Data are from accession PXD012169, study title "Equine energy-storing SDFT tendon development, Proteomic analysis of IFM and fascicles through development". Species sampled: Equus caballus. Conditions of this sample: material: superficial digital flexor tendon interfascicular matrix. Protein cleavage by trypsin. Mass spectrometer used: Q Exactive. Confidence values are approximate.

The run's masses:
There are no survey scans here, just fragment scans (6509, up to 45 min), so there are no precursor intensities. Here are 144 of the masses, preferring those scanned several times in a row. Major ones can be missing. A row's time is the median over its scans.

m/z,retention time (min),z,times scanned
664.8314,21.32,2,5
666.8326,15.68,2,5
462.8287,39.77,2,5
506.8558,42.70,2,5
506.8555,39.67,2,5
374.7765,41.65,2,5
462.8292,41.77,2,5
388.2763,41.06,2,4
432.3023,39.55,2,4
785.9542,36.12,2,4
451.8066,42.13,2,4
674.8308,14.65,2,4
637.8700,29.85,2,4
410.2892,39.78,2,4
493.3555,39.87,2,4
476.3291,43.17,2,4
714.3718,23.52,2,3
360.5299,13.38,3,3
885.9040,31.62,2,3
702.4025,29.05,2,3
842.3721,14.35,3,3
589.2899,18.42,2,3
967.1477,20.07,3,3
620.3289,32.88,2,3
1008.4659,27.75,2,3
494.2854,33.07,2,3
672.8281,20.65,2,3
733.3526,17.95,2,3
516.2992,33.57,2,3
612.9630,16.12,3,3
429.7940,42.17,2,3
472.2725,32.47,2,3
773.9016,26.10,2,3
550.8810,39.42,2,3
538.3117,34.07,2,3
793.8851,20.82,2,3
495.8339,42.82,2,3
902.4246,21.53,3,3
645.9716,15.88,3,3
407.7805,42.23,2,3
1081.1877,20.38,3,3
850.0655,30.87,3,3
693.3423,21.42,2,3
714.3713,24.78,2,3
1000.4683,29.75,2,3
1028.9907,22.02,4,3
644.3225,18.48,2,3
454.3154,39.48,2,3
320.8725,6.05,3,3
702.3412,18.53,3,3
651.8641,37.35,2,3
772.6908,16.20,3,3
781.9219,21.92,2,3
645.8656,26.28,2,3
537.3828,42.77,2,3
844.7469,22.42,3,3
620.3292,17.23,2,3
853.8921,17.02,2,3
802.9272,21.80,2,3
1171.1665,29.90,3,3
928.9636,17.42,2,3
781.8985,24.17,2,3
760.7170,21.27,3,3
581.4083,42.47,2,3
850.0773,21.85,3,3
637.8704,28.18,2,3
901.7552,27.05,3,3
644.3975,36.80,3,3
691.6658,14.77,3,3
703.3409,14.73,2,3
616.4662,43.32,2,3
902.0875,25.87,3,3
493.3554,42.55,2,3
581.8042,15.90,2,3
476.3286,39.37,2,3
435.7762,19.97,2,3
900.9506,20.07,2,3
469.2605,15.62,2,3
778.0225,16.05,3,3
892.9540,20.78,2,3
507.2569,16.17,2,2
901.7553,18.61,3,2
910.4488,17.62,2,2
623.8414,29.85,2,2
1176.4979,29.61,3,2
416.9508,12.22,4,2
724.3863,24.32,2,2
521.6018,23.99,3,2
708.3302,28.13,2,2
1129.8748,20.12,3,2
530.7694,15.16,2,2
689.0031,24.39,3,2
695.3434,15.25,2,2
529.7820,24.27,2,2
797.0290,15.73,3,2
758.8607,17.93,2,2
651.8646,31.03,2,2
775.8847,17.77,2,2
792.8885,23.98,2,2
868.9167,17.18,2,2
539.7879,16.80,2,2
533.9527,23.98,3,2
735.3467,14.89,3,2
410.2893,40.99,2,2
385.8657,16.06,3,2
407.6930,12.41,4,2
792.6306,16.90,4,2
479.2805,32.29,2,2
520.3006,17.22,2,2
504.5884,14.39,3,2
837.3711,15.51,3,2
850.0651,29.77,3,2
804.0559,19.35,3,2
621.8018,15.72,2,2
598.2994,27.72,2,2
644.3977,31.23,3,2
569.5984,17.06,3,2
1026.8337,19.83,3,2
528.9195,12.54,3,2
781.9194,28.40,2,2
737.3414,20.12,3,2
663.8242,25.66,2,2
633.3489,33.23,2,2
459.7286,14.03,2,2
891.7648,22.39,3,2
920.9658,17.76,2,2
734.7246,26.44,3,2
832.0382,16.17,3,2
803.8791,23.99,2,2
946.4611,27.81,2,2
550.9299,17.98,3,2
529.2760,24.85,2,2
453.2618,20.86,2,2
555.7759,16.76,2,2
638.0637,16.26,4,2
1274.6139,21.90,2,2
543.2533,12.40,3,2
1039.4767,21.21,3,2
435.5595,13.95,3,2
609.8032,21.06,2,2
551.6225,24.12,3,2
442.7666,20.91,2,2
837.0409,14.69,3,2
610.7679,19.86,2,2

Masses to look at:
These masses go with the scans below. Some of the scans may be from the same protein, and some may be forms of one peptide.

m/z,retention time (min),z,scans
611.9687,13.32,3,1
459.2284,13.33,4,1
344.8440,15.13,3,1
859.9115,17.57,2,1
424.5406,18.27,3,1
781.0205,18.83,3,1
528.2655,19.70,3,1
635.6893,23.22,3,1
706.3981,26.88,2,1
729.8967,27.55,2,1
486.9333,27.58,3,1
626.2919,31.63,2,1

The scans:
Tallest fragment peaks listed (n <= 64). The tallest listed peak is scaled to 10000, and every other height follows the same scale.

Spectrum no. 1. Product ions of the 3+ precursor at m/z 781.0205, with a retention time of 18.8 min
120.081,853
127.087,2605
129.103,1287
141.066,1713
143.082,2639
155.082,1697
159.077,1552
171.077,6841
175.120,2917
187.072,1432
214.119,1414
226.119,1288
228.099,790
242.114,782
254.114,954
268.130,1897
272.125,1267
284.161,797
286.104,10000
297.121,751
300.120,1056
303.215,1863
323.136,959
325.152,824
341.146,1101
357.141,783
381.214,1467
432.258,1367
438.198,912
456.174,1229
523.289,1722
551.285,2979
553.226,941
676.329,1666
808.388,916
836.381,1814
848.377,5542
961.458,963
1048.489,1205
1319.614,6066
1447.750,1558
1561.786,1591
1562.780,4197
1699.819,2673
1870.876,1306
Marked peaks: {"y1": 175.120, "y2": 303.215, "y3": 432.258, "y5": 676.329, "y7": 848.377, "y8": 961.458, "y9": 1048.489, "y12": 1319.614, "y16": 1699.819, "b2": 187.072, "b3": 300.120, "b4": 357.141, "a2": 159.077, "a3": 272.125, "int(P[Oxidation]GP)": 268.130, "int(P[Oxidation]GL)": 284.161, "int(P[Oxidation]GD)": 286.104, "int(GPP[Oxidation]G)": 325.152, "int(PP[Oxidation]GL)": 381.214, "int(P[Oxidation]GPP[Oxidation]G)": 438.198, "int(P[Oxidation]GDP[Oxidation]G)": 456.174, "int(P[Oxidation]GPP[Oxidation]GL)": 551.285, "int(P[Oxidation]GDP[Oxidation]GP)": 553.226}
Likeliest peptide: GEP[Oxidation]GDP[Oxidation]GPP[Oxidation]GLP[Oxidation]GTSIGDEDEKR
Confidence: about even
Close rivals: GEPGDP[Oxidation]GP[Oxidation]P[Oxidation]GLP[Oxidation]GTSIGDEDEKR [less likely]
The fragments leave the site open.
Protein: Collagen type IV alpha 2 chain (COL4A2, F6Q0M8), if the peptide is right

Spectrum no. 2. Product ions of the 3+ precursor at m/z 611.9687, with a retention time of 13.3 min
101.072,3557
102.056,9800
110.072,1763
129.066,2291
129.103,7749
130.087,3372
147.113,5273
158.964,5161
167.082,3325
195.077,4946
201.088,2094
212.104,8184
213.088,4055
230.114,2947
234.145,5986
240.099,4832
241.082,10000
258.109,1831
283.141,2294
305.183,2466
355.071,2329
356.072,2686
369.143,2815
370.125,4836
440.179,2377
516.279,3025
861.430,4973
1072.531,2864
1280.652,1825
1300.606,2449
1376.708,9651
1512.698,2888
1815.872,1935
Marked peaks: {"y1": 147.113, "y2": 234.145, "y3": 305.183, "y5": 516.279, "y13": 1376.708, "b2": 258.109, "y1-H2O": 129.103, "y1-NH3": 130.087, "b2-H2O": 240.099, "b2-NH3": 241.082, "b3-H2O": 369.143, "b3-NH3": 370.125, "b4-H2O": 440.179, "b12-H2O": 1300.606, "b14-NH3": 1512.698, "a1": 101.072, "a2": 230.114, "int(EA)": 201.088, "int(NP)": 212.104, "int(PNA)": 283.141, "imm(E)": 102.056, "imm(H)": 110.072}
Likeliest peptide: QEEAPGHRPTTNPNASK
Confidence: highly likely
Protein: Cysteine and glycine-rich protein 1 (CSRP1, A0A9L0TIP7)

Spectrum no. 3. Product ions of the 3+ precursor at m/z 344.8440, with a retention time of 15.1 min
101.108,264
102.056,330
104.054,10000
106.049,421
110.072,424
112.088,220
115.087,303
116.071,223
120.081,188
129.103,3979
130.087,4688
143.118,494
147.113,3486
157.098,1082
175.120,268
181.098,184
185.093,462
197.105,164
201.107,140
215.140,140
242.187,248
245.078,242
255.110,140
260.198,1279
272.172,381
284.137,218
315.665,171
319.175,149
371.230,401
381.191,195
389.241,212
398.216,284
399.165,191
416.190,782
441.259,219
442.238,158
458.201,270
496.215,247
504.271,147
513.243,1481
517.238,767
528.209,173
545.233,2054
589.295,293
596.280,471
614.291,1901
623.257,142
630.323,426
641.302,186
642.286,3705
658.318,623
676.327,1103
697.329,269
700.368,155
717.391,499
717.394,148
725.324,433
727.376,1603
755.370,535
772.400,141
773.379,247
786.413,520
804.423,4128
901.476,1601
Marked peaks: {"y1": 147.113, "y2": 260.198, "y3": 389.241, "y4": 504.271, "y6": 717.391, "y7": 804.423, "y8": 901.476, "y1-H2O": 129.103, "y1-NH3": 130.087, "y2-H2O": 242.187, "y3-H2O": 371.230, "y6-NH3": 700.368, "y7-H2O": 786.413, "y8-H2O²⁺": 442.238, "a2": 201.107, "int(PS-CO)": 157.098, "int(PS)": 185.093, "int(DE)": 245.078, "int(PSGR)": 398.216, "int(SGRD)": 416.190, "int(GRDE)": 458.201, "int(PSGRD)": 513.243, "int(PSGRDE)": 642.286, "imm(K)": 101.108, "imm(E)": 102.056, "imm(M)": 104.054, "imm(R-NH3)": 112.088}
Likeliest peptide: MPSGRDELK
Confidence: almost certain
Protein: Collagen alpha-1(VI) chain (COL6A1, A0A3Q2KM06)

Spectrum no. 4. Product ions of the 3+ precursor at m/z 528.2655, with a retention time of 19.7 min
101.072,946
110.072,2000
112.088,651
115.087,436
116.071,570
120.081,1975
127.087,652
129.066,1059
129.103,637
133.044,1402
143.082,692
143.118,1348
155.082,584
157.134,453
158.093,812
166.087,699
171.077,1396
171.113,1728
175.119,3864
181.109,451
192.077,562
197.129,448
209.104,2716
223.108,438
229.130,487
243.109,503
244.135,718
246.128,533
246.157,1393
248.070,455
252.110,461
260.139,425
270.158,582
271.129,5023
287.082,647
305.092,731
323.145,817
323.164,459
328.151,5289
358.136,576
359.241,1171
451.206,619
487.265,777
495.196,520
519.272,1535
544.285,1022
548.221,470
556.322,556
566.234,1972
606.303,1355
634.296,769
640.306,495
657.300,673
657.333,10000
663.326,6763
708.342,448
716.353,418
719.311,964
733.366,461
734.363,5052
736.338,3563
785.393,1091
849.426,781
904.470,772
Marked peaks: {"y1": 175.119, "y2": 246.157, "y3": 359.241, "y4": 519.272, "y4²⁺": 260.139, "y5": 606.303, "y6": 663.326, "y7": 734.363, "y9": 904.470, "b2": 209.104, "b3": 323.145, "b4": 451.206, "b5": 566.234, "b7": 736.338, "b8": 849.426, "y1-NH3": 158.093, "y2-NH3": 229.130, "y6-H2O²⁺": 323.164, "y7-H2O": 716.353, "b5-H2O": 548.221, "b7-NH3": 719.311, "a2": 181.109, "a7": 708.342, "int(AG)": 129.066, "int(LG-CO)": 143.118, "int(LG)": 171.113, "int(NQ)": 243.109, "int(SC[Carbamidomethyl])": 248.070, "int(HN)": 252.110, "int(GSC[Carbamidomethyl]-H2O)": 287.082, "int(GSC[Carbamidomethyl])": 305.092, "int(NQD)": 358.136, "int(HNQD)": 495.196, "imm(Q)": 101.072, "imm(H)": 110.072, "imm(R-NH3)": 112.088, "imm(C(cam))": 133.044}
Likeliest peptide: AHNQDLGLAGSC[Carbamidomethyl]LAR
Confidence: almost certain
Protein: Collagen type IV alpha 2 chain (COL4A2, F6Q0M8)

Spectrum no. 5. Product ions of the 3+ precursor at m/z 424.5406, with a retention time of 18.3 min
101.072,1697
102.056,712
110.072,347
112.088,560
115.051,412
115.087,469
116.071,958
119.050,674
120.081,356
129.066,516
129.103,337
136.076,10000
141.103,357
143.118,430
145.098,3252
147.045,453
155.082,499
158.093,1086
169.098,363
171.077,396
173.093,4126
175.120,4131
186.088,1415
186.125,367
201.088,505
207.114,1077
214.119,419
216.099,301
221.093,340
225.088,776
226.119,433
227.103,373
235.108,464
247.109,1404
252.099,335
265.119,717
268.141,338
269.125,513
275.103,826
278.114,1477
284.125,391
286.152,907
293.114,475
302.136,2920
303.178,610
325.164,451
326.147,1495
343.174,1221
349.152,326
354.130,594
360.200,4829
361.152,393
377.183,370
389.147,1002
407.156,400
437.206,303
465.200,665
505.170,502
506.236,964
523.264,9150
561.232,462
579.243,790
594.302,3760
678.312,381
Marked peaks: {"y1": 175.120, "y2": 303.178, "y3": 360.200, "y4": 523.264, "y5": 594.302, "b2": 173.093, "b3": 302.136, "b4": 465.200, "b5": 579.243, "b6": 678.312, "y1-NH3": 158.093, "y2-NH3": 286.152, "y3-NH3": 343.174, "y4-NH3": 506.236, "b2-H2O": 155.082, "b3-H2O": 284.125, "b5-H2O": 561.232, "a2": 145.098, "a4": 437.206, "int(GQ)": 186.088, "int(NV-CO)": 186.125, "int(AE)": 201.088, "int(AY-CO)": 207.114, "int(NV)": 214.119, "int(YG)": 221.093, "int(AY)": 235.108, "int(EY-CO)": 265.119, "int(EY-H2O)": 275.103, "int(YN)": 278.114, "int(EY)": 293.114, "int(YGQ)": 349.152, "int(YNV)": 377.183, "int(EYN-H2O)": 389.147, "int(EYN)": 407.156, "imm(Q)": 101.072, "imm(E)": 102.056, "imm(R-NH3)": 112.088, "imm(Y)": 136.076}
Likeliest peptide: TAEYNVAYGQR
Confidence: almost certain
Protein: Collagen alpha-1(VI) chain (COL6A1, A0A3Q2KM06)

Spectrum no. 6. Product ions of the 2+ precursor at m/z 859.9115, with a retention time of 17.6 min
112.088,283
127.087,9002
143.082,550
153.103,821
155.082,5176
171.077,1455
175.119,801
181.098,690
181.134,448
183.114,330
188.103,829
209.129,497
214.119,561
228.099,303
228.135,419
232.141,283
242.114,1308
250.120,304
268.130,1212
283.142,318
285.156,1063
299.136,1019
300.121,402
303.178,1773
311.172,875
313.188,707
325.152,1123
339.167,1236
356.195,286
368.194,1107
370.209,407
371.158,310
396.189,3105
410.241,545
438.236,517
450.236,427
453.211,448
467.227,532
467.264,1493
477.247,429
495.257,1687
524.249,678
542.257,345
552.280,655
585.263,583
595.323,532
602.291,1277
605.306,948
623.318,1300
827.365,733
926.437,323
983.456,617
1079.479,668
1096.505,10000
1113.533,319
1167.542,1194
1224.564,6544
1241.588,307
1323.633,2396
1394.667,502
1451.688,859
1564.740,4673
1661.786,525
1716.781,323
Marked peaks: none made
Likeliest peptide: unknown

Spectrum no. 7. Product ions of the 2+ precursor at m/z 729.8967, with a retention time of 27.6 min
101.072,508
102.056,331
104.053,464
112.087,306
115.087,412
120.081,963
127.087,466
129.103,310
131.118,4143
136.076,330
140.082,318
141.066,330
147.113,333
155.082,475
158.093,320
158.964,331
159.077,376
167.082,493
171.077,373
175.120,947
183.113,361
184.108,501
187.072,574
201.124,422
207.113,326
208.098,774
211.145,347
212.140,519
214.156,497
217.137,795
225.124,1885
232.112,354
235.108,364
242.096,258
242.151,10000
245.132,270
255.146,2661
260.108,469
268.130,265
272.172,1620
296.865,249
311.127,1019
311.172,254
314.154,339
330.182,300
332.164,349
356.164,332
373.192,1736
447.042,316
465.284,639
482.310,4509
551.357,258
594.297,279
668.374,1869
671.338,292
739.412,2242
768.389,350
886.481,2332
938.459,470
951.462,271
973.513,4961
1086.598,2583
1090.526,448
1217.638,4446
Marked peaks: {"y1": 175.120, "y2": 272.172, "y4": 482.310, "y6": 668.374, "y7": 739.412, "y8": 886.481, "y9": 973.513, "y10": 1086.598, "y11": 1217.638, "b2": 242.151, "b3": 373.192, "y1-NH3": 158.093, "y2-NH3": 255.146, "y4-NH3": 465.284, "b2-NH3": 225.124, "b3-NH3": 356.164, "a2": 214.156, "int(GE-CO)": 159.077, "int(LS-H2O)": 183.113, "int(GE)": 187.072, "int(LS)": 201.124, "int(SF-CO)": 207.113, "int(PL)": 211.145, "int(ML-CO)": 217.137, "int(QM-CO)": 232.112, "int(SF)": 235.108, "int(ML)": 245.132, "int(QM)": 260.108, "int(MLS-H2O)": 314.154, "int(MLS)": 332.164, "imm(Q)": 101.072, "imm(E)": 102.056, "imm(M)": 104.053, "imm(R-NH3)": 112.087, "imm(F)": 120.081}
Likeliest peptide: IQMLSFAGEPLPR
Confidence: almost certain
Protein: Amine oxidase (F6T7X3)

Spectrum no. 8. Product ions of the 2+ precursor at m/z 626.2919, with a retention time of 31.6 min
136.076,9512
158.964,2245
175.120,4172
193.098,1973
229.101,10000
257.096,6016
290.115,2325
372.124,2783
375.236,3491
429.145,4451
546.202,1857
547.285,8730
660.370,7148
Marked peaks: {"y1": 175.120, "y3": 375.236, "y5": 547.285, "y6": 660.370, "b2": 257.096, "b3": 372.124, "b4": 429.145, "a2": 229.101, "imm(Y)": 136.076}
Likeliest peptide: C[Pyro-carbamidomethyl]LDGYIGDSIR
Confidence: more likely than not
Protein: Laminin subunit alpha-4 (LAMA4, F6ZDJ2), if the peptide is right

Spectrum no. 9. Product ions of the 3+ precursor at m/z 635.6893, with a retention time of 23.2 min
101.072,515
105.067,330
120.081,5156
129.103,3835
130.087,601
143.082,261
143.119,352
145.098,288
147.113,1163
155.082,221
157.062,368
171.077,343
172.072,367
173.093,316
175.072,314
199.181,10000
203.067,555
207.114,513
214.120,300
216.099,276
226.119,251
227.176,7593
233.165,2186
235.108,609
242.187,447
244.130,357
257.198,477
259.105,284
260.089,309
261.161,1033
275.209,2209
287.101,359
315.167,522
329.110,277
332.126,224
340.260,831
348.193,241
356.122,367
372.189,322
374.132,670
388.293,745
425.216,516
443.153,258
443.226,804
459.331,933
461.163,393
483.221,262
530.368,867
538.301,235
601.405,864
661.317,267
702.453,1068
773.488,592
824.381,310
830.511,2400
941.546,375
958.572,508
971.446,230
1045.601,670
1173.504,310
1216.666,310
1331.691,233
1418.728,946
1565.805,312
Marked peaks: {"y1": 147.113, "y2": 275.209, "y3": 388.293, "y4": 459.331, "y5": 530.368, "y6": 601.405, "y7": 702.453, "y8": 773.488, "y9": 830.511, "y10": 958.572, "y11": 1045.601, "y13": 1216.666, "y14": 1331.691, "y15": 1418.728, "y16": 1565.805, "b2": 227.176, "b3": 340.260, "y1-H2O": 129.103, "y1-NH3": 130.087, "y2-H2O": 257.198, "y10-NH3": 941.546, "a2": 199.181, "int(AA)": 143.082, "int(AT-CO)": 145.098, "int(AT-H2O)": 155.082, "int(GN)": 172.072, "int(AT)": 173.093, "int(SD-CO)": 175.072, "int(SD)": 203.067, "int(FS-CO)": 207.114, "int(AAA)": 214.120, "int(SQ)": 216.099, "int(ATA-H2O)": 226.119, "int(LF-CO)": 233.165, "int(FS)": 235.108, "int(IK)": 242.187, "int(ATA)": 244.130, "int(GNS)": 259.105, "int(SDG)": 260.089, "int(LF)": 261.161, "int(DGN)": 287.101, "int(ATAA)": 315.167, "int(LFS)": 348.193, "int(SDGN)": 374.132, "imm(Q)": 101.072, "imm(F)": 120.081}
Likeliest peptide: LLLFSDGNSQGATAAAIKK
Confidence: almost certain
Protein: Collagen alpha-1(VI) chain (COL6A1, A0A3Q2KM06)

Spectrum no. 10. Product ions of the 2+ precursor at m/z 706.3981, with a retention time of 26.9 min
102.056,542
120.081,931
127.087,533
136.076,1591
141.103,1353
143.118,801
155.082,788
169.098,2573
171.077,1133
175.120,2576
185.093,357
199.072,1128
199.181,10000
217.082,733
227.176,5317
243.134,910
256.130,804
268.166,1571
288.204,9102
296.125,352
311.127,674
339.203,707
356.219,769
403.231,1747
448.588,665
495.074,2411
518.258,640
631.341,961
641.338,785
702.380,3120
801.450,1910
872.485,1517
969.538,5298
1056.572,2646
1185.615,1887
Marked peaks: {"y1": 175.120, "y2": 288.204, "y3": 403.231, "y4": 518.258, "y5": 631.341, "y6": 702.380, "y7": 801.450, "y8": 872.485, "y9": 969.538, "y10": 1056.572, "y11": 1185.615, "b2": 227.176, "b3": 356.219, "y12-NH3²⁺": 641.338, "a2": 199.181, "int(PA-CO)": 141.103, "int(PA)": 169.098, "int(SP)": 185.093, "int(ES-H2O)": 199.072, "int(ES)": 217.082, "int(LE)": 243.134, "int(SPA)": 256.130, "int(PAV)": 268.166, "int(PAVA)": 339.203, "imm(E)": 102.056}
Likeliest peptide: LLESPAVALDDIR
Confidence: almost certain
Protein: Cartilage intermediate layer protein 2 (CILP2, F7CCP9)

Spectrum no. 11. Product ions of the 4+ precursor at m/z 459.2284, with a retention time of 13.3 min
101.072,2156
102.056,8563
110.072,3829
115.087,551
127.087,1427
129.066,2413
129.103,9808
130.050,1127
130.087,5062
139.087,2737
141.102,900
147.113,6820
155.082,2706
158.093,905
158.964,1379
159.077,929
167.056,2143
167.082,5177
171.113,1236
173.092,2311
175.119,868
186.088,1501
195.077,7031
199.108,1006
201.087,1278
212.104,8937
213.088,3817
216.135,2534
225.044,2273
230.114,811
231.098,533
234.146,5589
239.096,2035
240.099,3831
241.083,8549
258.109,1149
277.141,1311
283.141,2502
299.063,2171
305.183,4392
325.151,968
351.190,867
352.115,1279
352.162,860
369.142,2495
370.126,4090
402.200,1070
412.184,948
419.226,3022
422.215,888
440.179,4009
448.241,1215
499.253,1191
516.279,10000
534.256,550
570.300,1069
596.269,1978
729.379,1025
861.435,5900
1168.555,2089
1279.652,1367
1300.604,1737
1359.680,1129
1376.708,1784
Same neutral mass as scan 2, in a different charge state and at about the same time. Shared peaks include that scan's b2, y1, y2, y3, y5 and y13.
Marked peaks: {"y1": 147.113, "y2": 234.146, "y3": 305.183, "y4": 419.226, "y5": 516.279, "y12": 1279.652, "y13": 1376.708, "b2": 258.109, "b11³⁺": 402.200, "b15³⁺": 534.256, "y1-H2O": 129.103, "y1-NH3": 130.087, "y2-H2O": 216.135, "y5-NH3": 499.253, "y13-NH3": 1359.680, "b2-H2O": 240.099, "b2-NH3": 241.083, "b3-H2O": 369.142, "b3-NH3": 370.126, "b4-H2O": 440.179, "b12-H2O": 1300.604, "a1": 101.072, "a2": 230.114, "int(PG-CO)": 127.087, "int(PG)": 155.082, "int(NA-CO)": 158.093, "int(AS)": 159.077, "int(PT-CO)": 171.113, "int(EA-CO)": 173.092, "int(NA)": 186.088, "int(PT)": 199.108, "int(EA)": 201.087, "int(NP)": 212.104, "int(PNA)": 283.141, "int(GHR)": 351.190, "int(PGHR)": 448.241, "imm(E)": 102.056, "imm(H)": 110.072}
Likeliest peptide: QEEAPGHRPTTNPNASK
Confidence: almost certain
Protein: Cysteine and glycine-rich protein 1 (CSRP1, A0A9L0TIP7)

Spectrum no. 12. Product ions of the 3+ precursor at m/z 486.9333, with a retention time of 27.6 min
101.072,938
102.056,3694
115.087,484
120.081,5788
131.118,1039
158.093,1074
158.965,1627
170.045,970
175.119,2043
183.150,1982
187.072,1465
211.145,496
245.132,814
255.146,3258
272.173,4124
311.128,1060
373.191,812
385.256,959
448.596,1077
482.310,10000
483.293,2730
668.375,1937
The same neutral mass as scan 7, in a different charge state and at about the same time. Recurring here: that scan's b3, y1, y2, y4 and y6.
Marked peaks: {"y1": 175.119, "y2": 272.173, "y3": 385.256, "y4": 482.310, "y6": 668.375, "b3": 373.191, "y1-NH3": 158.093, "y2-NH3": 255.146, "int(PL-CO)": 183.150, "int(GE)": 187.072, "int(PL)": 211.145, "int(ML)": 245.132, "imm(Q)": 101.072, "imm(E)": 102.056, "imm(F)": 120.081}
Likeliest peptide: IQMLSFAGEPLPR
Confidence: almost certain
Protein: Amine oxidase (F6T7X3)

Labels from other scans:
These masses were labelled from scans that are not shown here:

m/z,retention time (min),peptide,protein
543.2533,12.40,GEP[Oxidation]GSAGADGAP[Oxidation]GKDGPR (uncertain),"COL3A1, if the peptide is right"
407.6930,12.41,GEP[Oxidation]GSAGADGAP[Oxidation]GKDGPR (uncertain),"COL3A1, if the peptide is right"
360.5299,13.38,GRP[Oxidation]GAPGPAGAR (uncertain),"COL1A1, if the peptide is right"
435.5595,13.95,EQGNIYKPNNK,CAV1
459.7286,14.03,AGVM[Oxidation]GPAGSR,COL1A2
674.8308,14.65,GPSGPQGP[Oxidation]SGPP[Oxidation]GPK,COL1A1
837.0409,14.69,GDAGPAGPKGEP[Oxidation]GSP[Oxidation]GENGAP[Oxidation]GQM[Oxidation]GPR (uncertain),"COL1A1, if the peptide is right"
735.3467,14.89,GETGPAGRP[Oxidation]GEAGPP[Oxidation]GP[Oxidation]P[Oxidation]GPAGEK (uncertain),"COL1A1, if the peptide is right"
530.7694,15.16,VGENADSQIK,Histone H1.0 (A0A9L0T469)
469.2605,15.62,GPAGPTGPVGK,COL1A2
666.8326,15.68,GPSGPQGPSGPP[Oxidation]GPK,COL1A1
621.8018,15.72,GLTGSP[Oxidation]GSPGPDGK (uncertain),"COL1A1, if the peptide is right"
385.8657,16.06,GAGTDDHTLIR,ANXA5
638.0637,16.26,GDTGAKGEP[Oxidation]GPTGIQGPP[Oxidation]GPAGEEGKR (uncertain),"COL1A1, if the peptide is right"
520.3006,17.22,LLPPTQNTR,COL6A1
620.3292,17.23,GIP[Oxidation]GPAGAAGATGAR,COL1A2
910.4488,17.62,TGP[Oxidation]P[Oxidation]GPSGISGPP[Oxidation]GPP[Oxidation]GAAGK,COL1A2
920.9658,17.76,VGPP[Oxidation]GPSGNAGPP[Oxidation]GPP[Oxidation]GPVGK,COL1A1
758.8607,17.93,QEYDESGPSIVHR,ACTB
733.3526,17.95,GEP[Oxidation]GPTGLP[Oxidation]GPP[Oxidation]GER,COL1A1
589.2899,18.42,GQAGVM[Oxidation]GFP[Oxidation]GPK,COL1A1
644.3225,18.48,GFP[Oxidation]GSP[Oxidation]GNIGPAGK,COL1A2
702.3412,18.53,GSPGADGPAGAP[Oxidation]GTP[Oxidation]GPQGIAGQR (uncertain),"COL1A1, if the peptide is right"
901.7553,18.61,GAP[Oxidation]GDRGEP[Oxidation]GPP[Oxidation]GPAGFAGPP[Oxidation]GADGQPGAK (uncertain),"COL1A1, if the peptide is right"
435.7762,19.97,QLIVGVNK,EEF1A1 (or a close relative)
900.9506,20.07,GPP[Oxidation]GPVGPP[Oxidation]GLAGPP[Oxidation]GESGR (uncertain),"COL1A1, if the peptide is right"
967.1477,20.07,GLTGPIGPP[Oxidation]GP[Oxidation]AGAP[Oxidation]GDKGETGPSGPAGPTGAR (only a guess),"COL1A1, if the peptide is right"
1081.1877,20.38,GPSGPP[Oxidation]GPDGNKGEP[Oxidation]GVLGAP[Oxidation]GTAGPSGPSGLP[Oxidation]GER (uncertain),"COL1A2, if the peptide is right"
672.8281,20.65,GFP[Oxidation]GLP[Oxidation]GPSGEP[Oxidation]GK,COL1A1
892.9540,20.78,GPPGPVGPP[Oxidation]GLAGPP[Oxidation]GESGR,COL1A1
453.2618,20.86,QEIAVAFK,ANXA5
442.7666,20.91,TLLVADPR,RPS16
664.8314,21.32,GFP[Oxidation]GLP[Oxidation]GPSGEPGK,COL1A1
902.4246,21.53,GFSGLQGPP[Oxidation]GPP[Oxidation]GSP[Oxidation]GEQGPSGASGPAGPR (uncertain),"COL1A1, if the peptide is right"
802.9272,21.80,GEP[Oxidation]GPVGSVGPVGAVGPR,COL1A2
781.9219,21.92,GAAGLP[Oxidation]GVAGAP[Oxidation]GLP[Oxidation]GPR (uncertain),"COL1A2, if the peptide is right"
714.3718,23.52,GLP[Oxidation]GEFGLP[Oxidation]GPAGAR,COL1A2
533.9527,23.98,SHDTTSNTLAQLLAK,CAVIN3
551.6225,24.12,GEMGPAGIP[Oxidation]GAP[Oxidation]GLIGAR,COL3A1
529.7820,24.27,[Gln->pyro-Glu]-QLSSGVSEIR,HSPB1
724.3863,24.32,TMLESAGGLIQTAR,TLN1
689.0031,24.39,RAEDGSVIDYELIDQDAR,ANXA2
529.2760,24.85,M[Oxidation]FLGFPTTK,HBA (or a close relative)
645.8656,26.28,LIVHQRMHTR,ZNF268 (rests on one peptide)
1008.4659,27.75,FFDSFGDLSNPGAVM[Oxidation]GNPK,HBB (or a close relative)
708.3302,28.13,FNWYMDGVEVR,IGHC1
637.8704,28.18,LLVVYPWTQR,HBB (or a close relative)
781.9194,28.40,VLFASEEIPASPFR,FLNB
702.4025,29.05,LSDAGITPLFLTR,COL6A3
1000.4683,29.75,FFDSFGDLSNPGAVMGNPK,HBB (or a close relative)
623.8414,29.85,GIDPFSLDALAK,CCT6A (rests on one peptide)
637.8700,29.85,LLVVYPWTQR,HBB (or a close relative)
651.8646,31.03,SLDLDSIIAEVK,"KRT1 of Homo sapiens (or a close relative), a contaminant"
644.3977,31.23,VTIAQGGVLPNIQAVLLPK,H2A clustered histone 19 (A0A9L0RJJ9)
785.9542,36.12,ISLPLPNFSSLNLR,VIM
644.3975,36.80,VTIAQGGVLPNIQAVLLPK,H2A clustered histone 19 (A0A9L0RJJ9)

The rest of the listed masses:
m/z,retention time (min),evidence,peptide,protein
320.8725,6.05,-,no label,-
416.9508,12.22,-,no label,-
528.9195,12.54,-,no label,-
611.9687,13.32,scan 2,QEEAPGHRPTTNPNASK,CSRP1
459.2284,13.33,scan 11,QEEAPGHRPTTNPNASK,CSRP1
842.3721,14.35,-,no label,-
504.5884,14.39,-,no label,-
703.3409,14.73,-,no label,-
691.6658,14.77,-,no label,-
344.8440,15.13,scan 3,MPSGRDELK,COL6A1
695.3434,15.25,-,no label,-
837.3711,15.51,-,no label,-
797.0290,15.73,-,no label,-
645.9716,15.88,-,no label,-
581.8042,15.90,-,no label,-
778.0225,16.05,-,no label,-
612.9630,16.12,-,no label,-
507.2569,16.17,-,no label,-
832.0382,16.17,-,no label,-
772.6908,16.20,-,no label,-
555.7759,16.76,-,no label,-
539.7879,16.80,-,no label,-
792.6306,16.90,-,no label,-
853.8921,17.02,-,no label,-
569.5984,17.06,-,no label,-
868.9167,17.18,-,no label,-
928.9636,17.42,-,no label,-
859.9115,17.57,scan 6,no label,-
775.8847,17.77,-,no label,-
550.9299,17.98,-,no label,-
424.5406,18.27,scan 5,TAEYNVAYGQR,COL6A1
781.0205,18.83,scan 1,GEP[Oxidation]GDP[Oxidation]GPP[Oxidation]GLP[Oxidation]GTSIGDEDEKR (uncertain),"COL4A2, if the peptide is right"
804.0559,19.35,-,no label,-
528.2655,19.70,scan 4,AHNQDLGLAGSC[Carbamidomethyl]LAR,COL4A2
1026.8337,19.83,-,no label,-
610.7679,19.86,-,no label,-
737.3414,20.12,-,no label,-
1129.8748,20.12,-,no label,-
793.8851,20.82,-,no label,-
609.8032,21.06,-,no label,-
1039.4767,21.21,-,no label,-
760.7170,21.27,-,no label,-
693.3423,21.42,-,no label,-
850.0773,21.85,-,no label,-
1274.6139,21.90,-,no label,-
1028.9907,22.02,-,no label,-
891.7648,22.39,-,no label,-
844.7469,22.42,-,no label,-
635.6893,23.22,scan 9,LLLFSDGNSQGATAAAIKK,COL6A1
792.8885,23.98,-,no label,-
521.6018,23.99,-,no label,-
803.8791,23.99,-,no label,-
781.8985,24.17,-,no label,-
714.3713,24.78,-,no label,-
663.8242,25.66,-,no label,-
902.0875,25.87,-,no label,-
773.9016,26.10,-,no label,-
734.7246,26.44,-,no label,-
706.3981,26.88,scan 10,LLESPAVALDDIR,CILP2
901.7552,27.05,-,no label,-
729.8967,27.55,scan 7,IQMLSFAGEPLPR,Amine oxidase (F6T7X3)
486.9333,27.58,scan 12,IQMLSFAGEPLPR,Amine oxidase (F6T7X3)
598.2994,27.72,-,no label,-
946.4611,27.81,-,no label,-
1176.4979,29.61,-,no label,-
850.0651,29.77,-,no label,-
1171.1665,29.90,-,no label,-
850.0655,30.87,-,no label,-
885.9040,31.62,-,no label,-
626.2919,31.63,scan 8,C[Pyro-carbamidomethyl]LDGYIGDSIR (uncertain),"LAMA4, if the peptide is right"
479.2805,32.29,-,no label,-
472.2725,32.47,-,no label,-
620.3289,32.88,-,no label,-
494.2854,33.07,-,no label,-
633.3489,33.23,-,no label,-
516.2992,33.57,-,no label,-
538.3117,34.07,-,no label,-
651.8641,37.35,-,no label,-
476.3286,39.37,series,"likely a PEG-type polymer or detergent, in a series with steps of C2H4O",-
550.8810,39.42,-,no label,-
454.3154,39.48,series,"likely a PEG-type polymer or detergent, in a series with steps of C2H4O",-
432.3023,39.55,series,"likely a PEG-type polymer or detergent, in a series with steps of C2H4O",-
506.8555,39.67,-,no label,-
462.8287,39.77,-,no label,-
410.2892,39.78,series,"likely a PEG-type polymer or detergent, in a series with steps of C2H4O",-
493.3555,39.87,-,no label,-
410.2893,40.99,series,"likely a PEG-type polymer or detergent, in a series with steps of C2H4O",-
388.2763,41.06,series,"likely a PEG-type polymer or detergent, in a series with steps of C2H4O",-
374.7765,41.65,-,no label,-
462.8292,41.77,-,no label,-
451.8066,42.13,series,"likely a PEG-type polymer or detergent, in a series with steps of C2H4O",-
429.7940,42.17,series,"likely a PEG-type polymer or detergent, in a series with steps of C2H4O",-
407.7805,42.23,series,"likely a PEG-type polymer or detergent, in a series with steps of C2H4O",-
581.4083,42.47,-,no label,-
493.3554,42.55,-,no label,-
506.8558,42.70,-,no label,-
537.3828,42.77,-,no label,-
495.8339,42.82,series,"likely a PEG-type polymer or detergent, in a series with steps of C2H4O",-
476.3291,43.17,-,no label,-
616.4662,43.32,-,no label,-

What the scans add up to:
- Scans 3, 5 and 9: 3 peptides of Collagen alpha-1(VI) chain (COL6A1, A0A3Q2KM06). These scans cover residues 106-114, 938-956 and 990-1000 of its 1027 residues.